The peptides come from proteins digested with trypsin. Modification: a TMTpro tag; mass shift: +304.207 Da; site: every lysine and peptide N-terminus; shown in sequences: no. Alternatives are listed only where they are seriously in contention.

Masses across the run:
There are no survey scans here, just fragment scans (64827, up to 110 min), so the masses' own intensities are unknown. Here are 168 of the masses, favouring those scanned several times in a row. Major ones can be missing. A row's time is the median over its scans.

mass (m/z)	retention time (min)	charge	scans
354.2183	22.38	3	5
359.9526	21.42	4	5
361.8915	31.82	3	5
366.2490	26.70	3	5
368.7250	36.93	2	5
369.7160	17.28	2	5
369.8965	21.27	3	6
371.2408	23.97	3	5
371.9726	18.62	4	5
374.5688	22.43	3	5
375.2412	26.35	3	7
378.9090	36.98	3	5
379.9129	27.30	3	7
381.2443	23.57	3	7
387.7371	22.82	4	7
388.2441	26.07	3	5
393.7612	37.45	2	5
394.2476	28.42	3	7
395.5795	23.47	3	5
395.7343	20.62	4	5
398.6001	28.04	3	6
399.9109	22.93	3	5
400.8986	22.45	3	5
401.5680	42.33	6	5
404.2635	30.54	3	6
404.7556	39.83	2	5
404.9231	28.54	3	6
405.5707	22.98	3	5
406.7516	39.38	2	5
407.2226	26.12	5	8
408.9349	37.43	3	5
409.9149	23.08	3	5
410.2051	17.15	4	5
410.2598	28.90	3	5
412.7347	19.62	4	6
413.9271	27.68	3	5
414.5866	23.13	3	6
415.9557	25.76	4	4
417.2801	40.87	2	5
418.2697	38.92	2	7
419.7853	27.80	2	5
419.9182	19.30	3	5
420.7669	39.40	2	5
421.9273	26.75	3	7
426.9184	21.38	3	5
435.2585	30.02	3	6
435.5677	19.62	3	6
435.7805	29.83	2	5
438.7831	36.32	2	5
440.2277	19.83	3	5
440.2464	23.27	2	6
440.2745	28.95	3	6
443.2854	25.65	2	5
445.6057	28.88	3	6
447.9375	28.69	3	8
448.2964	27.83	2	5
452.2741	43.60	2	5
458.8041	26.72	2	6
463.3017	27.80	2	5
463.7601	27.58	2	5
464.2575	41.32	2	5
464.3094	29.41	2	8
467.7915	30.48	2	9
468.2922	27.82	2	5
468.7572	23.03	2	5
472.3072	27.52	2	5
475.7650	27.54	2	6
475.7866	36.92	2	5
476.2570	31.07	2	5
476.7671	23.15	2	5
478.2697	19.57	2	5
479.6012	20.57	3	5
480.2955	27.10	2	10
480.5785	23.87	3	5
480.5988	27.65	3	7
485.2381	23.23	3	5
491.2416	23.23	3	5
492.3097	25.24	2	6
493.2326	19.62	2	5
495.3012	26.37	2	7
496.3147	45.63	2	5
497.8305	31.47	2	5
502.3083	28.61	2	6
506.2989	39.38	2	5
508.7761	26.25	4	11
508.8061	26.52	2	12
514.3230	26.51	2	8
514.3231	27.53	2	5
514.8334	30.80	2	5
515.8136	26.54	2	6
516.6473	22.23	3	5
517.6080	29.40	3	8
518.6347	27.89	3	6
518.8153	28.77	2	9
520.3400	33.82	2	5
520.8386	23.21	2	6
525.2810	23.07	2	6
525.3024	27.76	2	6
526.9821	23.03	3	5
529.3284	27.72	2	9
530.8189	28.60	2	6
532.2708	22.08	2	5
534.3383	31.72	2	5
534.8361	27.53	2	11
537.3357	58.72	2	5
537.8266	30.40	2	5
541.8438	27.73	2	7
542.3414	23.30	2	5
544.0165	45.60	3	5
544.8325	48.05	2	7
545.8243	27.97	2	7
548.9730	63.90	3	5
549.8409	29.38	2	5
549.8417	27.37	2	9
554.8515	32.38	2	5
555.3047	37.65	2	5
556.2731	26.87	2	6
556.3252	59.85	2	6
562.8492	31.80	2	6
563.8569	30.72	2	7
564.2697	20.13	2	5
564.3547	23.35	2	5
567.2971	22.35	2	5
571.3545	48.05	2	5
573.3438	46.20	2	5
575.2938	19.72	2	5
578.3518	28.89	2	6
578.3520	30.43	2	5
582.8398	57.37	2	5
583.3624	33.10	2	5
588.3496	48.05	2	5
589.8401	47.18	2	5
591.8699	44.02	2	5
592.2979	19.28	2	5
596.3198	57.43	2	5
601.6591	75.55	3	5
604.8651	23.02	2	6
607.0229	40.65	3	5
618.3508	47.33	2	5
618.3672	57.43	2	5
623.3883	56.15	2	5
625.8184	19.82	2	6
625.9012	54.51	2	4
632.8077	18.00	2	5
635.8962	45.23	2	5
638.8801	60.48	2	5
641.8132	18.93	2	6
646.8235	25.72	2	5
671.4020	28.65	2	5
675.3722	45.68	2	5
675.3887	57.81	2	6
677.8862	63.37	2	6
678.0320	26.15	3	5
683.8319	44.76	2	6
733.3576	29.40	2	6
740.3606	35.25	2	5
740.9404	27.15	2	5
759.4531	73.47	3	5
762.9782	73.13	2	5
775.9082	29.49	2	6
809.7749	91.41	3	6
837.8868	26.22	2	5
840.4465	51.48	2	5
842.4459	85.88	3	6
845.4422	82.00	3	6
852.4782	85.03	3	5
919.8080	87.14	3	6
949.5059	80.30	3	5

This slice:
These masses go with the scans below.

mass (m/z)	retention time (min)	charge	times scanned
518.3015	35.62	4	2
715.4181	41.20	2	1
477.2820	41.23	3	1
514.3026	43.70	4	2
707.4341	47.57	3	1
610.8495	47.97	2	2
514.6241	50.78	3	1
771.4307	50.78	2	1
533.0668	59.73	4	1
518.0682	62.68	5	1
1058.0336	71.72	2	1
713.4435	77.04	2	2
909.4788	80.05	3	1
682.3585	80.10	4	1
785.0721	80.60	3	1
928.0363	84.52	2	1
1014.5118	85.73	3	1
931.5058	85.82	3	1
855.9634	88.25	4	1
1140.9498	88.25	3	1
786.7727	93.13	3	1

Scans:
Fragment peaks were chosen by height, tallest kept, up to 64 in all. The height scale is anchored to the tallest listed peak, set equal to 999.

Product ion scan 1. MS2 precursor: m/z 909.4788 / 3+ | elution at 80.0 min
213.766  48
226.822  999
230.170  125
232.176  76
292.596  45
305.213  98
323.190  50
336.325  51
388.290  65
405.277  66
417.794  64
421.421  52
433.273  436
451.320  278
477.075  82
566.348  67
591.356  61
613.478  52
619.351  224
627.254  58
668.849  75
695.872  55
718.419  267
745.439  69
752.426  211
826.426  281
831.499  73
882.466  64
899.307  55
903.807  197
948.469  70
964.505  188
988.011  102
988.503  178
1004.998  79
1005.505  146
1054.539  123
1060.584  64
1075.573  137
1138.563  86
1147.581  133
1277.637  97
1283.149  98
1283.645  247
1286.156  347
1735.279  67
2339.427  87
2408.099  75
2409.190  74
Top candidate: QWVIEDNFVNGRPDWDK
Confidence: 0.99
Lower-ranked matches: none
Interpreted peaks: 305.213 (tag ion) | 405.277 (a1) | 433.273 (b1) | 451.320 (y1) | 566.348 (y2) | 591.356 (a2) | 619.351 (b2) | 695.872 (y9 2+) | 718.419 (b3) | 752.426 (y3) | 826.426 (y11 2+) | 831.499 (b4) | 903.807 (precursor-NH3 3+) | 948.469 (y13 2+) | 964.505 (y5) | 988.011 (b14 2+) | 1004.998 (y14 2+) | 1005.505 (y14 2+ 13C) | 1054.539 (y15 2+) | 1075.573 (b6) | 1138.563 (b16 2+) | 1147.581 (y16 2+)

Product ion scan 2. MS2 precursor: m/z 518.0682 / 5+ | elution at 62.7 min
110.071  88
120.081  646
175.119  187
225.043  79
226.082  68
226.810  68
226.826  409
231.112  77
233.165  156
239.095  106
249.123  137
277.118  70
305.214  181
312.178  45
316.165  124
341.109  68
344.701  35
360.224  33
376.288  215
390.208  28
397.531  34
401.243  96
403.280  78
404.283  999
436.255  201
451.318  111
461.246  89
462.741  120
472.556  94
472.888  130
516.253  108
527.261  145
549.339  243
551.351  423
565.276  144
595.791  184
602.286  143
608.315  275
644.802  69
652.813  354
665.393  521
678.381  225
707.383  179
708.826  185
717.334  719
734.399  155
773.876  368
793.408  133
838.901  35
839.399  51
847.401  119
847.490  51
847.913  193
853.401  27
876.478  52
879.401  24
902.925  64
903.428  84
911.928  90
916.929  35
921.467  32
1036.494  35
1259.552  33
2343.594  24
Top candidate: VFNVEFIENHENRENVHR
Confidence: 0.99
Lower-ranked matches: none
Interpreted peaks: 110.071 (immonium H) | 120.081 (immonium F) | 175.119 (y1) | 249.123 (internal EF-CO) | 277.118 (internal EF) | 305.214 (tag ion) | 312.178 (y2) | 376.288 (a1) | 397.531 (y9 3+) | 404.283 (b1) | 462.741 (y7 2+) | 516.253 (y12 3+) | 527.261 (y8 2+) | 551.351 (b2) | 565.276 (y13 3+) | 595.791 (y9 2+) | 652.813 (y10 2+) | 665.393 (b3) | 708.826 (y11-NH3 2+) | 717.334 (y11 2+) | 773.876 (y12 2+) | 793.408 (y6-NH3) | 838.901 (y13-NH3 2+) | 839.399 (y13-NH3 2+ 13C) | 876.478 (b5-NH3) | 902.925 (y14-H2O 2+) | 903.428 (y14-H2O 2+ 13C) | 911.928 (y14 2+) | 1036.494 (y8-NH3)

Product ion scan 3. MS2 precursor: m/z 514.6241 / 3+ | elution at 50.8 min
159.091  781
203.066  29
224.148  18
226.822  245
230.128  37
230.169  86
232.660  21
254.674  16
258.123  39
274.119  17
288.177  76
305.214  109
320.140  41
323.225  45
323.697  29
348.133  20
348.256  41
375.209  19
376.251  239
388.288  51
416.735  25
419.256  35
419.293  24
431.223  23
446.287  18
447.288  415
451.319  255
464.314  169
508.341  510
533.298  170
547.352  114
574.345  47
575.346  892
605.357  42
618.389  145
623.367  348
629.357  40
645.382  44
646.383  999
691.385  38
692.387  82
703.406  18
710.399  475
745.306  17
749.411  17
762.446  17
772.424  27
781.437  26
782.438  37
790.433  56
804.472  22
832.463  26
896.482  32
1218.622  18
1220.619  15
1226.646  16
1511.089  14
Top candidate: AAQAWSDGK
Confidence: 0.99
Lower-ranked matches: none
Interpreted peaks: 159.091 (immonium W) | 203.066 (internal SD) | 230.128 (internal AW-CO) | 254.674 (y2 2+) | 258.123 (internal AW) | 274.119 (internal WS) | 305.214 (tag ion) | 348.256 (a1) | 376.251 (b1) | 419.293 (a2) | 447.288 (b2) | 451.319 (y1) | 508.341 (y2) | 547.352 (a3) | 575.346 (b3) | 605.357 (y3-H2O) | 618.389 (a4) | 623.367 (y3) | 629.357 (b4-NH3) | 646.383 (b4) | 692.387 (y4-H2O) | 710.399 (y4) | 804.472 (a5) | 832.463 (b5) | 896.482 (y5)

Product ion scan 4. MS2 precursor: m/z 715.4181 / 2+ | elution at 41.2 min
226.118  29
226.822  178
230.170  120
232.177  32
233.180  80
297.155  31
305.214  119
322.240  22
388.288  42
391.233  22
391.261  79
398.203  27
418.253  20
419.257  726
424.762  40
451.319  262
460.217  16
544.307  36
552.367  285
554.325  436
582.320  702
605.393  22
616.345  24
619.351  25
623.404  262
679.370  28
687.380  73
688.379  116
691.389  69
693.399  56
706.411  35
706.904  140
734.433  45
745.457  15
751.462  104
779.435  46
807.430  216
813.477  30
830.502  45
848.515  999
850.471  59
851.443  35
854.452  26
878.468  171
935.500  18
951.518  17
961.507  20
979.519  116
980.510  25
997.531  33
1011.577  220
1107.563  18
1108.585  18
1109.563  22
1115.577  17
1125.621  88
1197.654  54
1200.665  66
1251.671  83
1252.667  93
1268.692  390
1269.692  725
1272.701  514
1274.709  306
Top candidate: NYPQATK
Confidence: 0.99
Lower-ranked matches: none
Interpreted peaks: 226.118 (internal PQ) | 297.155 (internal PQA) | 305.214 (tag ion) | 391.261 (a1) | 398.203 (internal PQAT) | 419.257 (b1) | 424.762 (y5 2+) | 451.319 (y1) | 460.217 (internal YPQA) | 552.367 (y2) | 554.325 (a2) | 582.320 (b2) | 605.393 (y3-H2O) | 623.404 (y3) | 679.370 (b3) | 706.411 (precursor-H2O 2+) | 706.904 (precursor-NH3 2+) | 734.433 (y4-NH3) | 751.462 (y4) | 779.435 (a4) | 807.430 (b4) | 830.502 (y5-H2O) | 848.515 (y5) | 850.471 (a5) | 878.468 (b5) | 951.518 (a6) | 961.507 (b6-H2O) | 979.519 (b6) | 1011.577 (y6)

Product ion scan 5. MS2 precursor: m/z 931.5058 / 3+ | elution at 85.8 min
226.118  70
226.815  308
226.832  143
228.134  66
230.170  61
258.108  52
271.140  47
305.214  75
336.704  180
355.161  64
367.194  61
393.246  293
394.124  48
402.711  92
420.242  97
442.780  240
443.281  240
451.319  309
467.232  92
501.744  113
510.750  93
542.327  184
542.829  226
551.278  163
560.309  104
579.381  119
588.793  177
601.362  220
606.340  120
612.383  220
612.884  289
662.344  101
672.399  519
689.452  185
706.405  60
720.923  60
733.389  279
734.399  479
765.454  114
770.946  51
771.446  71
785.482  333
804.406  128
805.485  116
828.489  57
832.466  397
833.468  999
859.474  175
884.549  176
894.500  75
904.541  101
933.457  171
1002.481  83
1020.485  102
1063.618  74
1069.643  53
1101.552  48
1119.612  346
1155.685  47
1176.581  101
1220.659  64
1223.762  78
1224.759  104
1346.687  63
Top candidate: NQDAAESVGLGLLTPQEWQK
Confidence: 0.99
Lower-ranked matches: none
Interpreted peaks: 228.134 (internal GLG) | 258.108 (internal DAA) | 305.214 (tag ion) | 355.161 (internal PQE) | 451.319 (y1) | 560.309 (y6 2+) | 579.381 (y2) | 662.344 (b3) | 765.454 (y3) | 894.500 (y4) | 933.457 (b6) | 1002.481 (b7-H2O) | 1020.485 (b7) | 1101.552 (b8-H2O) | 1119.612 (y6) | 1176.581 (b9) | 1220.659 (y7) | 1346.687 (b11)
Probable second peptide in the scan: GPAAALVQAAYYDDVDAALTTDPNEKK (4+), giving 601.362 (b4) | 672.399 (b5) | 785.482 (b6) | 884.549 (b7) | 1223.762 (y5)

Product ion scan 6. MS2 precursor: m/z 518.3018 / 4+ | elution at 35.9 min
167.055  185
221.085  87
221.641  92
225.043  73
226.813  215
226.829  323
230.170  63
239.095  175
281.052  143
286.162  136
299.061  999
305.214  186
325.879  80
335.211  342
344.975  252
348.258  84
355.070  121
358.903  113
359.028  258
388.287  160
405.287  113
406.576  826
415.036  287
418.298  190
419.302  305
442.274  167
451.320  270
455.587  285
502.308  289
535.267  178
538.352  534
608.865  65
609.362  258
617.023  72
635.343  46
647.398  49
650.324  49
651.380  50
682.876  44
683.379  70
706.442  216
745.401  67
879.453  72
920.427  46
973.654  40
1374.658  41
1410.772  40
Top candidate: HEKVDM[+15.9949]PASK
Confidence: 0.99
Lower-ranked matches: none
Interpreted peaks: 221.641 (b1 2+) | 286.162 (b2 2+) | 305.214 (tag ion) | 335.211 (b3 3+) | 406.576 (b5 3+) | 442.274 (b1) | 451.320 (y1) | 455.587 (b6 3+) | 502.308 (b3 2+) | 538.352 (y2) | 609.362 (b5 2+) | 682.876 (b6 2+) | 683.379 (b6 2+ 13C) | 706.442 (y4)

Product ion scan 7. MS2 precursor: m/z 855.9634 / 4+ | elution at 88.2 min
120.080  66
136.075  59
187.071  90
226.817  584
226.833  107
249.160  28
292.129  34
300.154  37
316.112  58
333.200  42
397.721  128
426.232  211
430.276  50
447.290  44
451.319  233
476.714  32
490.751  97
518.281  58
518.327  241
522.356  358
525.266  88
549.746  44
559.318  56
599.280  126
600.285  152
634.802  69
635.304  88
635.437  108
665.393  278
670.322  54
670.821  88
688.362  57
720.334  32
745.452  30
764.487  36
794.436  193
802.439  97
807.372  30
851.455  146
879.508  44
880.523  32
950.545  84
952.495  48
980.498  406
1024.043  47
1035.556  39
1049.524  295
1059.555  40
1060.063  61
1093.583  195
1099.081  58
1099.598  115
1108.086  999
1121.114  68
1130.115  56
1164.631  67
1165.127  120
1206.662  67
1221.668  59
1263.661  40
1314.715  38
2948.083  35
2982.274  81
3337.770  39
Top candidate: AAAFEGELIPASQIDRLATLPTYEEAIAR
Confidence: 0.99
Lower-ranked matches: none
Interpreted peaks: 120.080 (immonium F) | 136.075 (immonium Y) | 187.071 (internal EG) | 300.154 (internal GEL) | 316.112 (internal EGE) | 430.276 (y4) | 447.290 (b2) | 518.327 (b3) | 525.266 (y9 2+) | 559.318 (y5) | 665.393 (b4) | 688.362 (y6) | 794.436 (b5) | 802.439 (y14 2+) | 851.455 (b6) | 980.498 (b7) | 1024.043 (y18 2+) | 1035.556 (b17-NH3 2+) | 1049.524 (y9) | 1059.555 (y19 2+) | 1060.063 (y19 2+ 13C) | 1093.583 (b8) | 1099.081 (y20-H2O 2+) | 1108.086 (y20 2+) | 1121.114 (b19-H2O 2+) | 1130.115 (b19 2+) | 1164.631 (y21 2+) | 1165.127 (y21 2+ 13C) | 1206.662 (b9) | 1263.661 (y11)

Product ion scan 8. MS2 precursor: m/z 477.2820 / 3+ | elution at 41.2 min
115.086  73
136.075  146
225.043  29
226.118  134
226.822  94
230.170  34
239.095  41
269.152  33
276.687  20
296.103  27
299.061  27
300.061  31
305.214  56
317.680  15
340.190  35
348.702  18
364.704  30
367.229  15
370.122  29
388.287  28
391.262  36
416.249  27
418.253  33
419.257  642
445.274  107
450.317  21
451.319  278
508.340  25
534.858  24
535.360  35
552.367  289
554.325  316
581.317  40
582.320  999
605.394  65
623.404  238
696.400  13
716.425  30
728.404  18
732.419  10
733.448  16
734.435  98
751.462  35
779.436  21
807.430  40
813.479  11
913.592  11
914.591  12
Same neutral mass as scan 4, at another charge and at about the same time. The peaks in common include scan 4's b1, b2, b4, y1, y2, y3 and y4.
Top candidate: NYPQATK
Confidence: 0.99
Lower-ranked matches: none
Interpreted peaks: 136.075 (immonium Y) | 226.118 (internal PQ) | 276.687 (y2 2+) | 305.214 (tag ion) | 367.229 (y4-H2O 2+) | 391.262 (a1) | 416.249 (y5-NH3 2+) | 419.257 (b1) | 451.319 (y1) | 552.367 (y2) | 554.325 (a2) | 582.320 (b2) | 605.394 (y3-H2O) | 623.404 (y3) | 733.448 (y4-H2O) | 734.435 (y4-NH3) | 751.462 (y4) | 779.436 (a4) | 807.430 (b4)

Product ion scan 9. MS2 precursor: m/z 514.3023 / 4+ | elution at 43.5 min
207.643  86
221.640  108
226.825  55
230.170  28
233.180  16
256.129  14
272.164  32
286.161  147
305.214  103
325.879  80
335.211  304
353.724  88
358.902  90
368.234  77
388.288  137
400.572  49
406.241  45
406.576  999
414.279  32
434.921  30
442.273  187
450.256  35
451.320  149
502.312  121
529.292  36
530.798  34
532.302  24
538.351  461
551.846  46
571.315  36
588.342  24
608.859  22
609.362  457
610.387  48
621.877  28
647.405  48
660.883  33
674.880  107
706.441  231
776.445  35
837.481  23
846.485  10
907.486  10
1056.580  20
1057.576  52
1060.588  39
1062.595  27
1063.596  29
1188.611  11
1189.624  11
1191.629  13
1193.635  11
Relative to scan 6, the neutral mass is about 16.00 Da lighter. Shared peaks include scan 6's b2 2+, b3 2+, b3 3+, b5 2+, b5 3+, y1, y2 and y4. Shifted by that mass, divided by the ion's charge: scan 6's b6 2+ to 674.880, b6 3+ to 450.256.
Top candidate: HEKVDMPASK
Confidence: 0.99
Lower-ranked matches: none
Interpreted peaks: 221.640 (b1 2+) | 256.129 (internal PAS) | 286.161 (b2 2+) | 305.214 (tag ion) | 335.211 (b3 3+) | 353.724 (y4 2+) | 368.234 (b4 3+) | 406.576 (b5 3+) | 414.279 (a1) | 442.273 (b1) | 450.256 (b6 3+) | 451.320 (y1) | 502.312 (b3 2+) | 538.351 (y2) | 551.846 (b4 2+) | 571.315 (b2) | 609.362 (b5 2+) | 647.405 (internal KVD) | 674.880 (b6 2+) | 706.441 (y4) | 776.445 (internal EKVD) | 837.481 (y5)

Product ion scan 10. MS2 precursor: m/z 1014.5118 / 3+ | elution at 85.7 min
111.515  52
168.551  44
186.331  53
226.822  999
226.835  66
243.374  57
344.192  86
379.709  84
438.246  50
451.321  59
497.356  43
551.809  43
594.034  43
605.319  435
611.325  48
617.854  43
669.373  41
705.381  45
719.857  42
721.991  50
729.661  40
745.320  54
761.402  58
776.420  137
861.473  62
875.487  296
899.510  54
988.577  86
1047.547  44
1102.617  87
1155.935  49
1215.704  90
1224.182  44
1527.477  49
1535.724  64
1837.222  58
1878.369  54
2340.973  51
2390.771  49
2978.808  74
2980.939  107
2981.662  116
Top candidate: NGQTAVIGGIYQSDATDGEVGVPWFR
Confidence: 0.90
Lower-ranked matches: none
Interpreted peaks: 605.319 (y4) | 705.381 (b4) | 761.402 (y6) | 776.420 (b5) | 875.487 (b6) | 988.577 (b7) | 1102.617 (b9) | 1215.704 (b10) | 1535.724 (y14)

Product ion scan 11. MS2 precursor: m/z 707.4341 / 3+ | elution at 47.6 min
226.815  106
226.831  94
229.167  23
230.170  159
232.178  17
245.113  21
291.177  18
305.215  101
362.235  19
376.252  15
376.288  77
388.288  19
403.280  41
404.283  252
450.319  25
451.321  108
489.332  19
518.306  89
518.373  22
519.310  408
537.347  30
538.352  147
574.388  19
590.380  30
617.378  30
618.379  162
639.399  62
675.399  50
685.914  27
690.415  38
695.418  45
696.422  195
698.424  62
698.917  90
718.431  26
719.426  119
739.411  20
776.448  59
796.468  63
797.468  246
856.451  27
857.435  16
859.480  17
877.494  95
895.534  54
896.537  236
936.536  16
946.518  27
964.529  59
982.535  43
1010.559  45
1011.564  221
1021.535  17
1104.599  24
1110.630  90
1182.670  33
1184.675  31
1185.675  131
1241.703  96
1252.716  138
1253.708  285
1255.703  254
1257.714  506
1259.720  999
Top candidate: unassigned
A peptide near this m/z would explain some peaks: VDVTGTSK (2+), giving 451.321 (y1) | 519.310 (b2) | 538.352 (y2) | 618.379 (b3) | 639.399 (y3) | 696.422 (y4) | 719.426 (b4) | 776.448 (b5) | 797.468 (y5) | 877.494 (b6) | 896.537 (y6) | 964.529 (b7) | 1011.564 (y7)

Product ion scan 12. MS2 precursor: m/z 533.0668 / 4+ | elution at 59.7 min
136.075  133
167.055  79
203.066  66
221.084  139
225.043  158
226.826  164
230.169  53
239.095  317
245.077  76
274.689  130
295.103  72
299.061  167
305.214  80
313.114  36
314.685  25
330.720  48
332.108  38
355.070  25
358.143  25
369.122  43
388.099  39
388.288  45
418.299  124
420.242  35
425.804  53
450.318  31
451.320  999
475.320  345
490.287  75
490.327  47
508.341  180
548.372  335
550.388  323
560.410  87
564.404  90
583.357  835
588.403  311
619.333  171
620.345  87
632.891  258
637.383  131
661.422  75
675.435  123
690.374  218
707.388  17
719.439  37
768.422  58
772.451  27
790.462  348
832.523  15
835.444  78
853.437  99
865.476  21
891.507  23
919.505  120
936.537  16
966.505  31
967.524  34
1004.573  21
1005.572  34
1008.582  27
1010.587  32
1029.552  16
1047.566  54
Top candidate: KIEADVPMEGK
Confidence: 0.99
Lower-ranked matches: none
Interpreted peaks: 305.214 (tag ion) | 358.143 (internal PME) | 425.804 (b2 2+) | 451.320 (y1) | 490.327 (b3 2+) | 508.341 (y2) | 583.357 (b5 2+) | 632.891 (b6 2+) | 637.383 (y3) | 768.422 (y4) | 865.476 (y5)

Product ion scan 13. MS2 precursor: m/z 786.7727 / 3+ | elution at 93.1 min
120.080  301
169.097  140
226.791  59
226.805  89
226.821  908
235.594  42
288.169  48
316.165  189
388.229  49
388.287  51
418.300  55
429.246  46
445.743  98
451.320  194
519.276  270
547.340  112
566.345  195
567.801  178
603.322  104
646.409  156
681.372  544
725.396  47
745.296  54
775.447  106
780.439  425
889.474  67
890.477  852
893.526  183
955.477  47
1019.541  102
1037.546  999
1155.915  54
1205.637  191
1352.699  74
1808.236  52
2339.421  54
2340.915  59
Top candidate: IEVEDFPAFILVDDK
Confidence: 0.99
Lower-ranked matches: none
Interpreted peaks: 120.080 (immonium F) | 169.097 (internal PA) | 316.165 (internal FPA) | 418.300 (b1) | 429.246 (internal PAFI) | 451.320 (y1) | 547.340 (b2) | 566.345 (y2) | 646.409 (b3) | 681.372 (y3) | 775.447 (b4) | 780.439 (y4) | 890.477 (b5) | 893.526 (y5) | 1019.541 (b6-H2O) | 1037.546 (b6) | 1205.637 (b8) | 1352.699 (b9)

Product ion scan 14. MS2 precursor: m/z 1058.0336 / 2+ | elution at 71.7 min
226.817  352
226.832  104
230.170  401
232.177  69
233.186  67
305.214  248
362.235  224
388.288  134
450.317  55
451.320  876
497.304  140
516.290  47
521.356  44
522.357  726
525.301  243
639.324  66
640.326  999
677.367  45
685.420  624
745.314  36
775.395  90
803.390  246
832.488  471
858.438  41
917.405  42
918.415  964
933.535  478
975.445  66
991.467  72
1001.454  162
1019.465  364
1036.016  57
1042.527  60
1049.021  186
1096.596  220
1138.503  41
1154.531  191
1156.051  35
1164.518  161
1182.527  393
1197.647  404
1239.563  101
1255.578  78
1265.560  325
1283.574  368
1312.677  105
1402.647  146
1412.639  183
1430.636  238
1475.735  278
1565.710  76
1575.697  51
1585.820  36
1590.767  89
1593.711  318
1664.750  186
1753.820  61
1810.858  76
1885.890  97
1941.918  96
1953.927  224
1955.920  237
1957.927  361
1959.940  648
Top candidate: GYDYDTYTFYAK
Confidence: 0.99
Lower-ranked matches: none
Interpreted peaks: 305.214 (tag ion) | 362.235 (b1) | 451.320 (y1) | 497.304 (a2) | 522.357 (y2) | 525.301 (b2) | 640.326 (b3) | 685.420 (y3) | 775.395 (a4) | 803.390 (b4) | 832.488 (y4) | 918.415 (b5) | 933.535 (y5) | 991.467 (a6) | 1001.454 (b6-H2O) | 1019.465 (b6) | 1049.021 (precursor-H2O 2+) | 1096.596 (y6) | 1154.531 (a7) | 1164.518 (b7-H2O) | 1182.527 (b7) | 1197.647 (y7) | 1255.578 (a8) | 1265.560 (b8-H2O) | 1283.574 (b8) | 1312.677 (y8) | 1402.647 (a9) | 1412.639 (b9-H2O) | 1430.636 (b9) | 1475.735 (y9) | 1565.710 (a10) | 1575.697 (b10-H2O) | 1590.767 (y10) | 1593.711 (b10) | 1664.750 (b11) | 1753.820 (y11)

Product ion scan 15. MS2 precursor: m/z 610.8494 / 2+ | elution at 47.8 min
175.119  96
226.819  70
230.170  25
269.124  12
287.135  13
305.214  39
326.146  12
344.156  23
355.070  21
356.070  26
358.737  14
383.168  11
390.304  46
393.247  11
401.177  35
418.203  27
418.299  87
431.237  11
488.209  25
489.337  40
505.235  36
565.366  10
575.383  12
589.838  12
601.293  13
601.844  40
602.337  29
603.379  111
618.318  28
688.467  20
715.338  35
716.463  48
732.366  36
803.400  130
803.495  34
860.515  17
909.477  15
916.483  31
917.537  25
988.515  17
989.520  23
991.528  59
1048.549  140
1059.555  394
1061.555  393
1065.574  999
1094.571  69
Top candidate: IANLSGGER
Confidence: 0.99
Lower-ranked matches: none
Interpreted peaks: 175.119 (y1) | 287.135 (y2-NH3) | 305.214 (tag ion) | 344.156 (y3-NH3) | 390.304 (a1) | 401.177 (y4-NH3) | 418.203 (y4) | 418.299 (b1) | 488.209 (y5-NH3) | 489.337 (b2) | 505.235 (y5) | 575.383 (a3) | 601.293 (y6-NH3) | 601.844 (precursor-H2O 2+) | 602.337 (precursor-NH3 2+) | 603.379 (b3) | 618.318 (y6) | 688.467 (a4) | 715.338 (y7-NH3) | 716.463 (b4) | 732.366 (y7) | 803.400 (y8) | 803.495 (b5) | 860.515 (b6) | 917.537 (b7)

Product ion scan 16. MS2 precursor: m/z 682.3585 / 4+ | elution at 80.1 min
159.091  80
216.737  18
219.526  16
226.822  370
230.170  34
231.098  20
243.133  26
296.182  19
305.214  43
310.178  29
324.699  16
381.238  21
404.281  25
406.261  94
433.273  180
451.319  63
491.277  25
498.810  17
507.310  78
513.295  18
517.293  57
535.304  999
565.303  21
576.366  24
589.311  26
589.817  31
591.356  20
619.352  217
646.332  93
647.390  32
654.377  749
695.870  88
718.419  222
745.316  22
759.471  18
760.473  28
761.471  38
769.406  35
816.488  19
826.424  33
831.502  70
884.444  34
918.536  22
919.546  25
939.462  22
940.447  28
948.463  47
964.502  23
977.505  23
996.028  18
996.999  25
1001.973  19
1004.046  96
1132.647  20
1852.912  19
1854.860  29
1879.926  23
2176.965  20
The same neutral mass as scan 1, in a different charge state and at about the same time. Shared peaks include scan 1's b2, b3, b4, y1, y5, y9 2+, y11 2+ and y13 2+.
Top candidate: QWVIEDNFVNGRPDWDK
Confidence: 0.99
Lower-ranked matches: none
Interpreted peaks: 159.091 (immonium W) | 305.214 (tag ion) | 433.273 (b1) | 451.319 (y1) | 589.311 (y7 2+) | 589.817 (y7 2+ 13C) | 591.356 (a2) | 619.352 (b2) | 646.332 (y8 2+) | 695.870 (y9 2+) | 718.419 (b3) | 769.406 (y10 2+) | 826.424 (y11 2+) | 831.502 (b4) | 939.462 (y13-H2O 2+) | 948.463 (y13 2+) | 964.502 (y5)

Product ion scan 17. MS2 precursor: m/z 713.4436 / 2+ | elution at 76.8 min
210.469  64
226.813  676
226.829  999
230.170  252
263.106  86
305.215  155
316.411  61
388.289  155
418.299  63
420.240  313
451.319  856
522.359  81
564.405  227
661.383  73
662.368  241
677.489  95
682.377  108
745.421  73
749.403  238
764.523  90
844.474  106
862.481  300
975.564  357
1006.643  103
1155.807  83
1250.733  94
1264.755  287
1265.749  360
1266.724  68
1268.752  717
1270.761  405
Top candidate: DLESLIK
Confidence: 0.45
Lower-ranked matches: DLESILK, 0.45
I/L variants: identical fragment masses.
Interpreted peaks for the leading candidate: 305.215 (tag ion) | 420.240 (b1) | 451.319 (y1) | 564.405 (y2) | 662.368 (b3) | 677.489 (y3) | 749.403 (b4) | 764.523 (y4) | 844.474 (b5-H2O) | 862.481 (b5) | 975.564 (b6) | 1006.643 (y6)

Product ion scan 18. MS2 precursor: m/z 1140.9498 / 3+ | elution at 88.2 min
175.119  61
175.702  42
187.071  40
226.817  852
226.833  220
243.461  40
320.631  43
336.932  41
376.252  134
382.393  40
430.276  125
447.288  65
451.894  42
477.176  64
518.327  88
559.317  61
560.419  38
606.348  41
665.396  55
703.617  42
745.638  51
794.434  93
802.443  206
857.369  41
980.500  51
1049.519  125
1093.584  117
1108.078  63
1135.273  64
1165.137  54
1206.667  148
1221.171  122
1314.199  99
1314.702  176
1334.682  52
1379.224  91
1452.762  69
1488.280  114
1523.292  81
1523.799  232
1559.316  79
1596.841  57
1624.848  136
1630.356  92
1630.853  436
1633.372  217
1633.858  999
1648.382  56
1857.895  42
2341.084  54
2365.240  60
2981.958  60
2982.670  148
Same neutral mass as scan 7, in a different charge state and at about the same time. The peaks in common include scan 7's b7, b8, b9, y4, y5, y9, y14 2+ and y20 2+.
Top candidate: AAAFEGELIPASQIDRLATLPTYEEAIAR
Confidence: 0.99
Lower-ranked matches: none
Interpreted peaks: 175.119 (y1) | 376.252 (b1) | 430.276 (y4) | 447.288 (b2) | 518.327 (b3) | 559.317 (y5) | 665.396 (b4) | 794.434 (b5) | 802.443 (y14 2+) | 980.500 (b7) | 1049.519 (y9) | 1093.584 (b8) | 1108.078 (y20 2+) | 1135.273 (precursor-NH3 3+) | 1206.667 (b9) | 1221.171 (y22 2+) | 1314.199 (y24 2+) | 1314.702 (y24 2+ 13C) | 1334.682 (y12) | 1523.292 (y28 2+) | 1523.799 (y28 2+ 13C)

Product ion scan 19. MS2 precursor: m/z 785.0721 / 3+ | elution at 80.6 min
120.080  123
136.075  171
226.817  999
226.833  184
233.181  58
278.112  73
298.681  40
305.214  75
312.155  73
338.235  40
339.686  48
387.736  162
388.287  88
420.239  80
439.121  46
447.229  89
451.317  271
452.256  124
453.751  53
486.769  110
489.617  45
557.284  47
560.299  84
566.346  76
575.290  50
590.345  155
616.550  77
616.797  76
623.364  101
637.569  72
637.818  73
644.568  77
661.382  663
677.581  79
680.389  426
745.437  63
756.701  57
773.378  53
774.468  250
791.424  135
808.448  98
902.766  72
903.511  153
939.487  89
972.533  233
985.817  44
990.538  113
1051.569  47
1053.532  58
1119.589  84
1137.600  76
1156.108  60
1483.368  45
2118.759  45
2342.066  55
Top candidate: DVAAIESFYNMQGGDK
Confidence: 0.99
Lower-ranked matches: none
Interpreted peaks: 120.080 (immonium F) | 136.075 (immonium Y) | 278.112 (internal YN) | 305.214 (tag ion) | 420.239 (b1) | 451.317 (y1) | 566.346 (y2) | 590.345 (b3) | 623.364 (y3) | 661.382 (b4) | 680.389 (y4) | 774.468 (b5) | 791.424 (y5-NH3) | 808.448 (y5) | 903.511 (b6) | 939.487 (y6) | 972.533 (b7-H2O) | 990.538 (b7) | 1053.532 (y7) | 1119.589 (b8-H2O) | 1137.600 (b8)

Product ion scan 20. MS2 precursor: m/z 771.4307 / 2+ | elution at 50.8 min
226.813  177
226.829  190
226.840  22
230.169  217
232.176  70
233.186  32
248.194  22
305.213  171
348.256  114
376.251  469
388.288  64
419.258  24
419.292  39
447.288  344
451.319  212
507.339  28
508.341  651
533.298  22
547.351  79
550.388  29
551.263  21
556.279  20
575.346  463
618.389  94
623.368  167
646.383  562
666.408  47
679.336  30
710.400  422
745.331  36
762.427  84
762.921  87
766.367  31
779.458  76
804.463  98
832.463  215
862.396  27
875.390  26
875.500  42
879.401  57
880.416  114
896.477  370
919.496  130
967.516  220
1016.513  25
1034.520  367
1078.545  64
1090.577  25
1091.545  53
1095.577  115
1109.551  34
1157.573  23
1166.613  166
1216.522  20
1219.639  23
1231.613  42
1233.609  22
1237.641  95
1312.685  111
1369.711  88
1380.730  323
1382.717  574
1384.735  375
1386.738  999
Same neutral mass as scan 3, at another charge and at about the same time. Shared peaks include scan 3's b3, b4, b5, y1, y2, y3, y4 and y5.
Top candidate: AAQAWSDGK
Confidence: 0.99
Lower-ranked matches: none
Interpreted peaks: 305.213 (tag ion) | 348.256 (a1) | 376.251 (b1) | 419.292 (a2) | 447.288 (b2) | 451.319 (y1) | 508.341 (y2) | 547.351 (a3) | 575.346 (b3) | 618.389 (a4) | 623.368 (y3) | 646.383 (b4) | 710.400 (y4) | 762.427 (precursor-H2O 2+) | 762.921 (precursor-NH3 2+) | 804.463 (a5) | 832.463 (b5) | 896.477 (y5) | 919.496 (b6) | 967.516 (y6) | 1016.513 (b7-H2O) | 1034.520 (b7) | 1078.545 (y7-NH3) | 1091.545 (b8) | 1095.577 (y7) | 1166.613 (y8)

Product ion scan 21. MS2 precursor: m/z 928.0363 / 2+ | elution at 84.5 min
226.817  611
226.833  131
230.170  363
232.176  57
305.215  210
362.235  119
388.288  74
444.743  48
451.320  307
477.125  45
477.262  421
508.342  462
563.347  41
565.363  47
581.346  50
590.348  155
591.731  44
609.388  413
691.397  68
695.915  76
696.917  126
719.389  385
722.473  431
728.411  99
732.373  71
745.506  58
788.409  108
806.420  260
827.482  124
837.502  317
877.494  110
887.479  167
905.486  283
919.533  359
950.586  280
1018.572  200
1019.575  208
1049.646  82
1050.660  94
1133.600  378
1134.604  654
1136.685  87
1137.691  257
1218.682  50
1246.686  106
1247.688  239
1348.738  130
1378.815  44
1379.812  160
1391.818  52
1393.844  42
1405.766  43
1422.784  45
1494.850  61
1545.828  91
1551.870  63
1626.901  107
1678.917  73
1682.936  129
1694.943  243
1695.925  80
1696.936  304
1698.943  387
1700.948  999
Top candidate: GDLESVLDLTGK
Confidence: 0.99
Lower-ranked matches: none
Interpreted peaks: 305.215 (tag ion) | 362.235 (b1) | 451.320 (y1) | 477.262 (b2) | 508.342 (y2) | 590.348 (b3) | 609.388 (y3) | 691.397 (a4) | 719.389 (b4) | 722.473 (y4) | 788.409 (b5-H2O) | 806.420 (b5) | 837.502 (y5) | 877.494 (a6) | 887.479 (b6-H2O) | 905.486 (b6) | 950.586 (y6) | 1018.572 (b7) | 1019.575 (b7 13C) | 1049.646 (y7) | 1133.600 (b8) | 1136.685 (y8) | 1218.682 (a9) | 1246.686 (b9) | 1378.815 (y10)

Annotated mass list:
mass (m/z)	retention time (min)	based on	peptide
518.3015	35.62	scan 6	HEKVDM[+15.9949]PASK
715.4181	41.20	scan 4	NYPQATK
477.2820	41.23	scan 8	NYPQATK
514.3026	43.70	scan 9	HEKVDMPASK
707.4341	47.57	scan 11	not assigned
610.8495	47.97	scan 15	IANLSGGER
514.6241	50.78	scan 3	AAQAWSDGK
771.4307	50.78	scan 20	AAQAWSDGK
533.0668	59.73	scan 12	KIEADVPMEGK
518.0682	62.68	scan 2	VFNVEFIENHENRENVHR
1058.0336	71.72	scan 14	GYDYDTYTFYAK
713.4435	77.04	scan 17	DLESLIK (I or L uncertain)
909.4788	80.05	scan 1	QWVIEDNFVNGRPDWDK
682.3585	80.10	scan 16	QWVIEDNFVNGRPDWDK
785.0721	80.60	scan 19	DVAAIESFYNMQGGDK
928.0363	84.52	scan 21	GDLESVLDLTGK
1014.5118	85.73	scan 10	NGQTAVIGGIYQSDATDGEVGVPWFR
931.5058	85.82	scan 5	NQDAAESVGLGLLTPQEWQK
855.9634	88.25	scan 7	AAAFEGELIPASQIDRLATLPTYEEAIAR
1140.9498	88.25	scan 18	AAAFEGELIPASQIDRLATLPTYEEAIAR
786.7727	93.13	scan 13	IEVEDFPAFILVDDK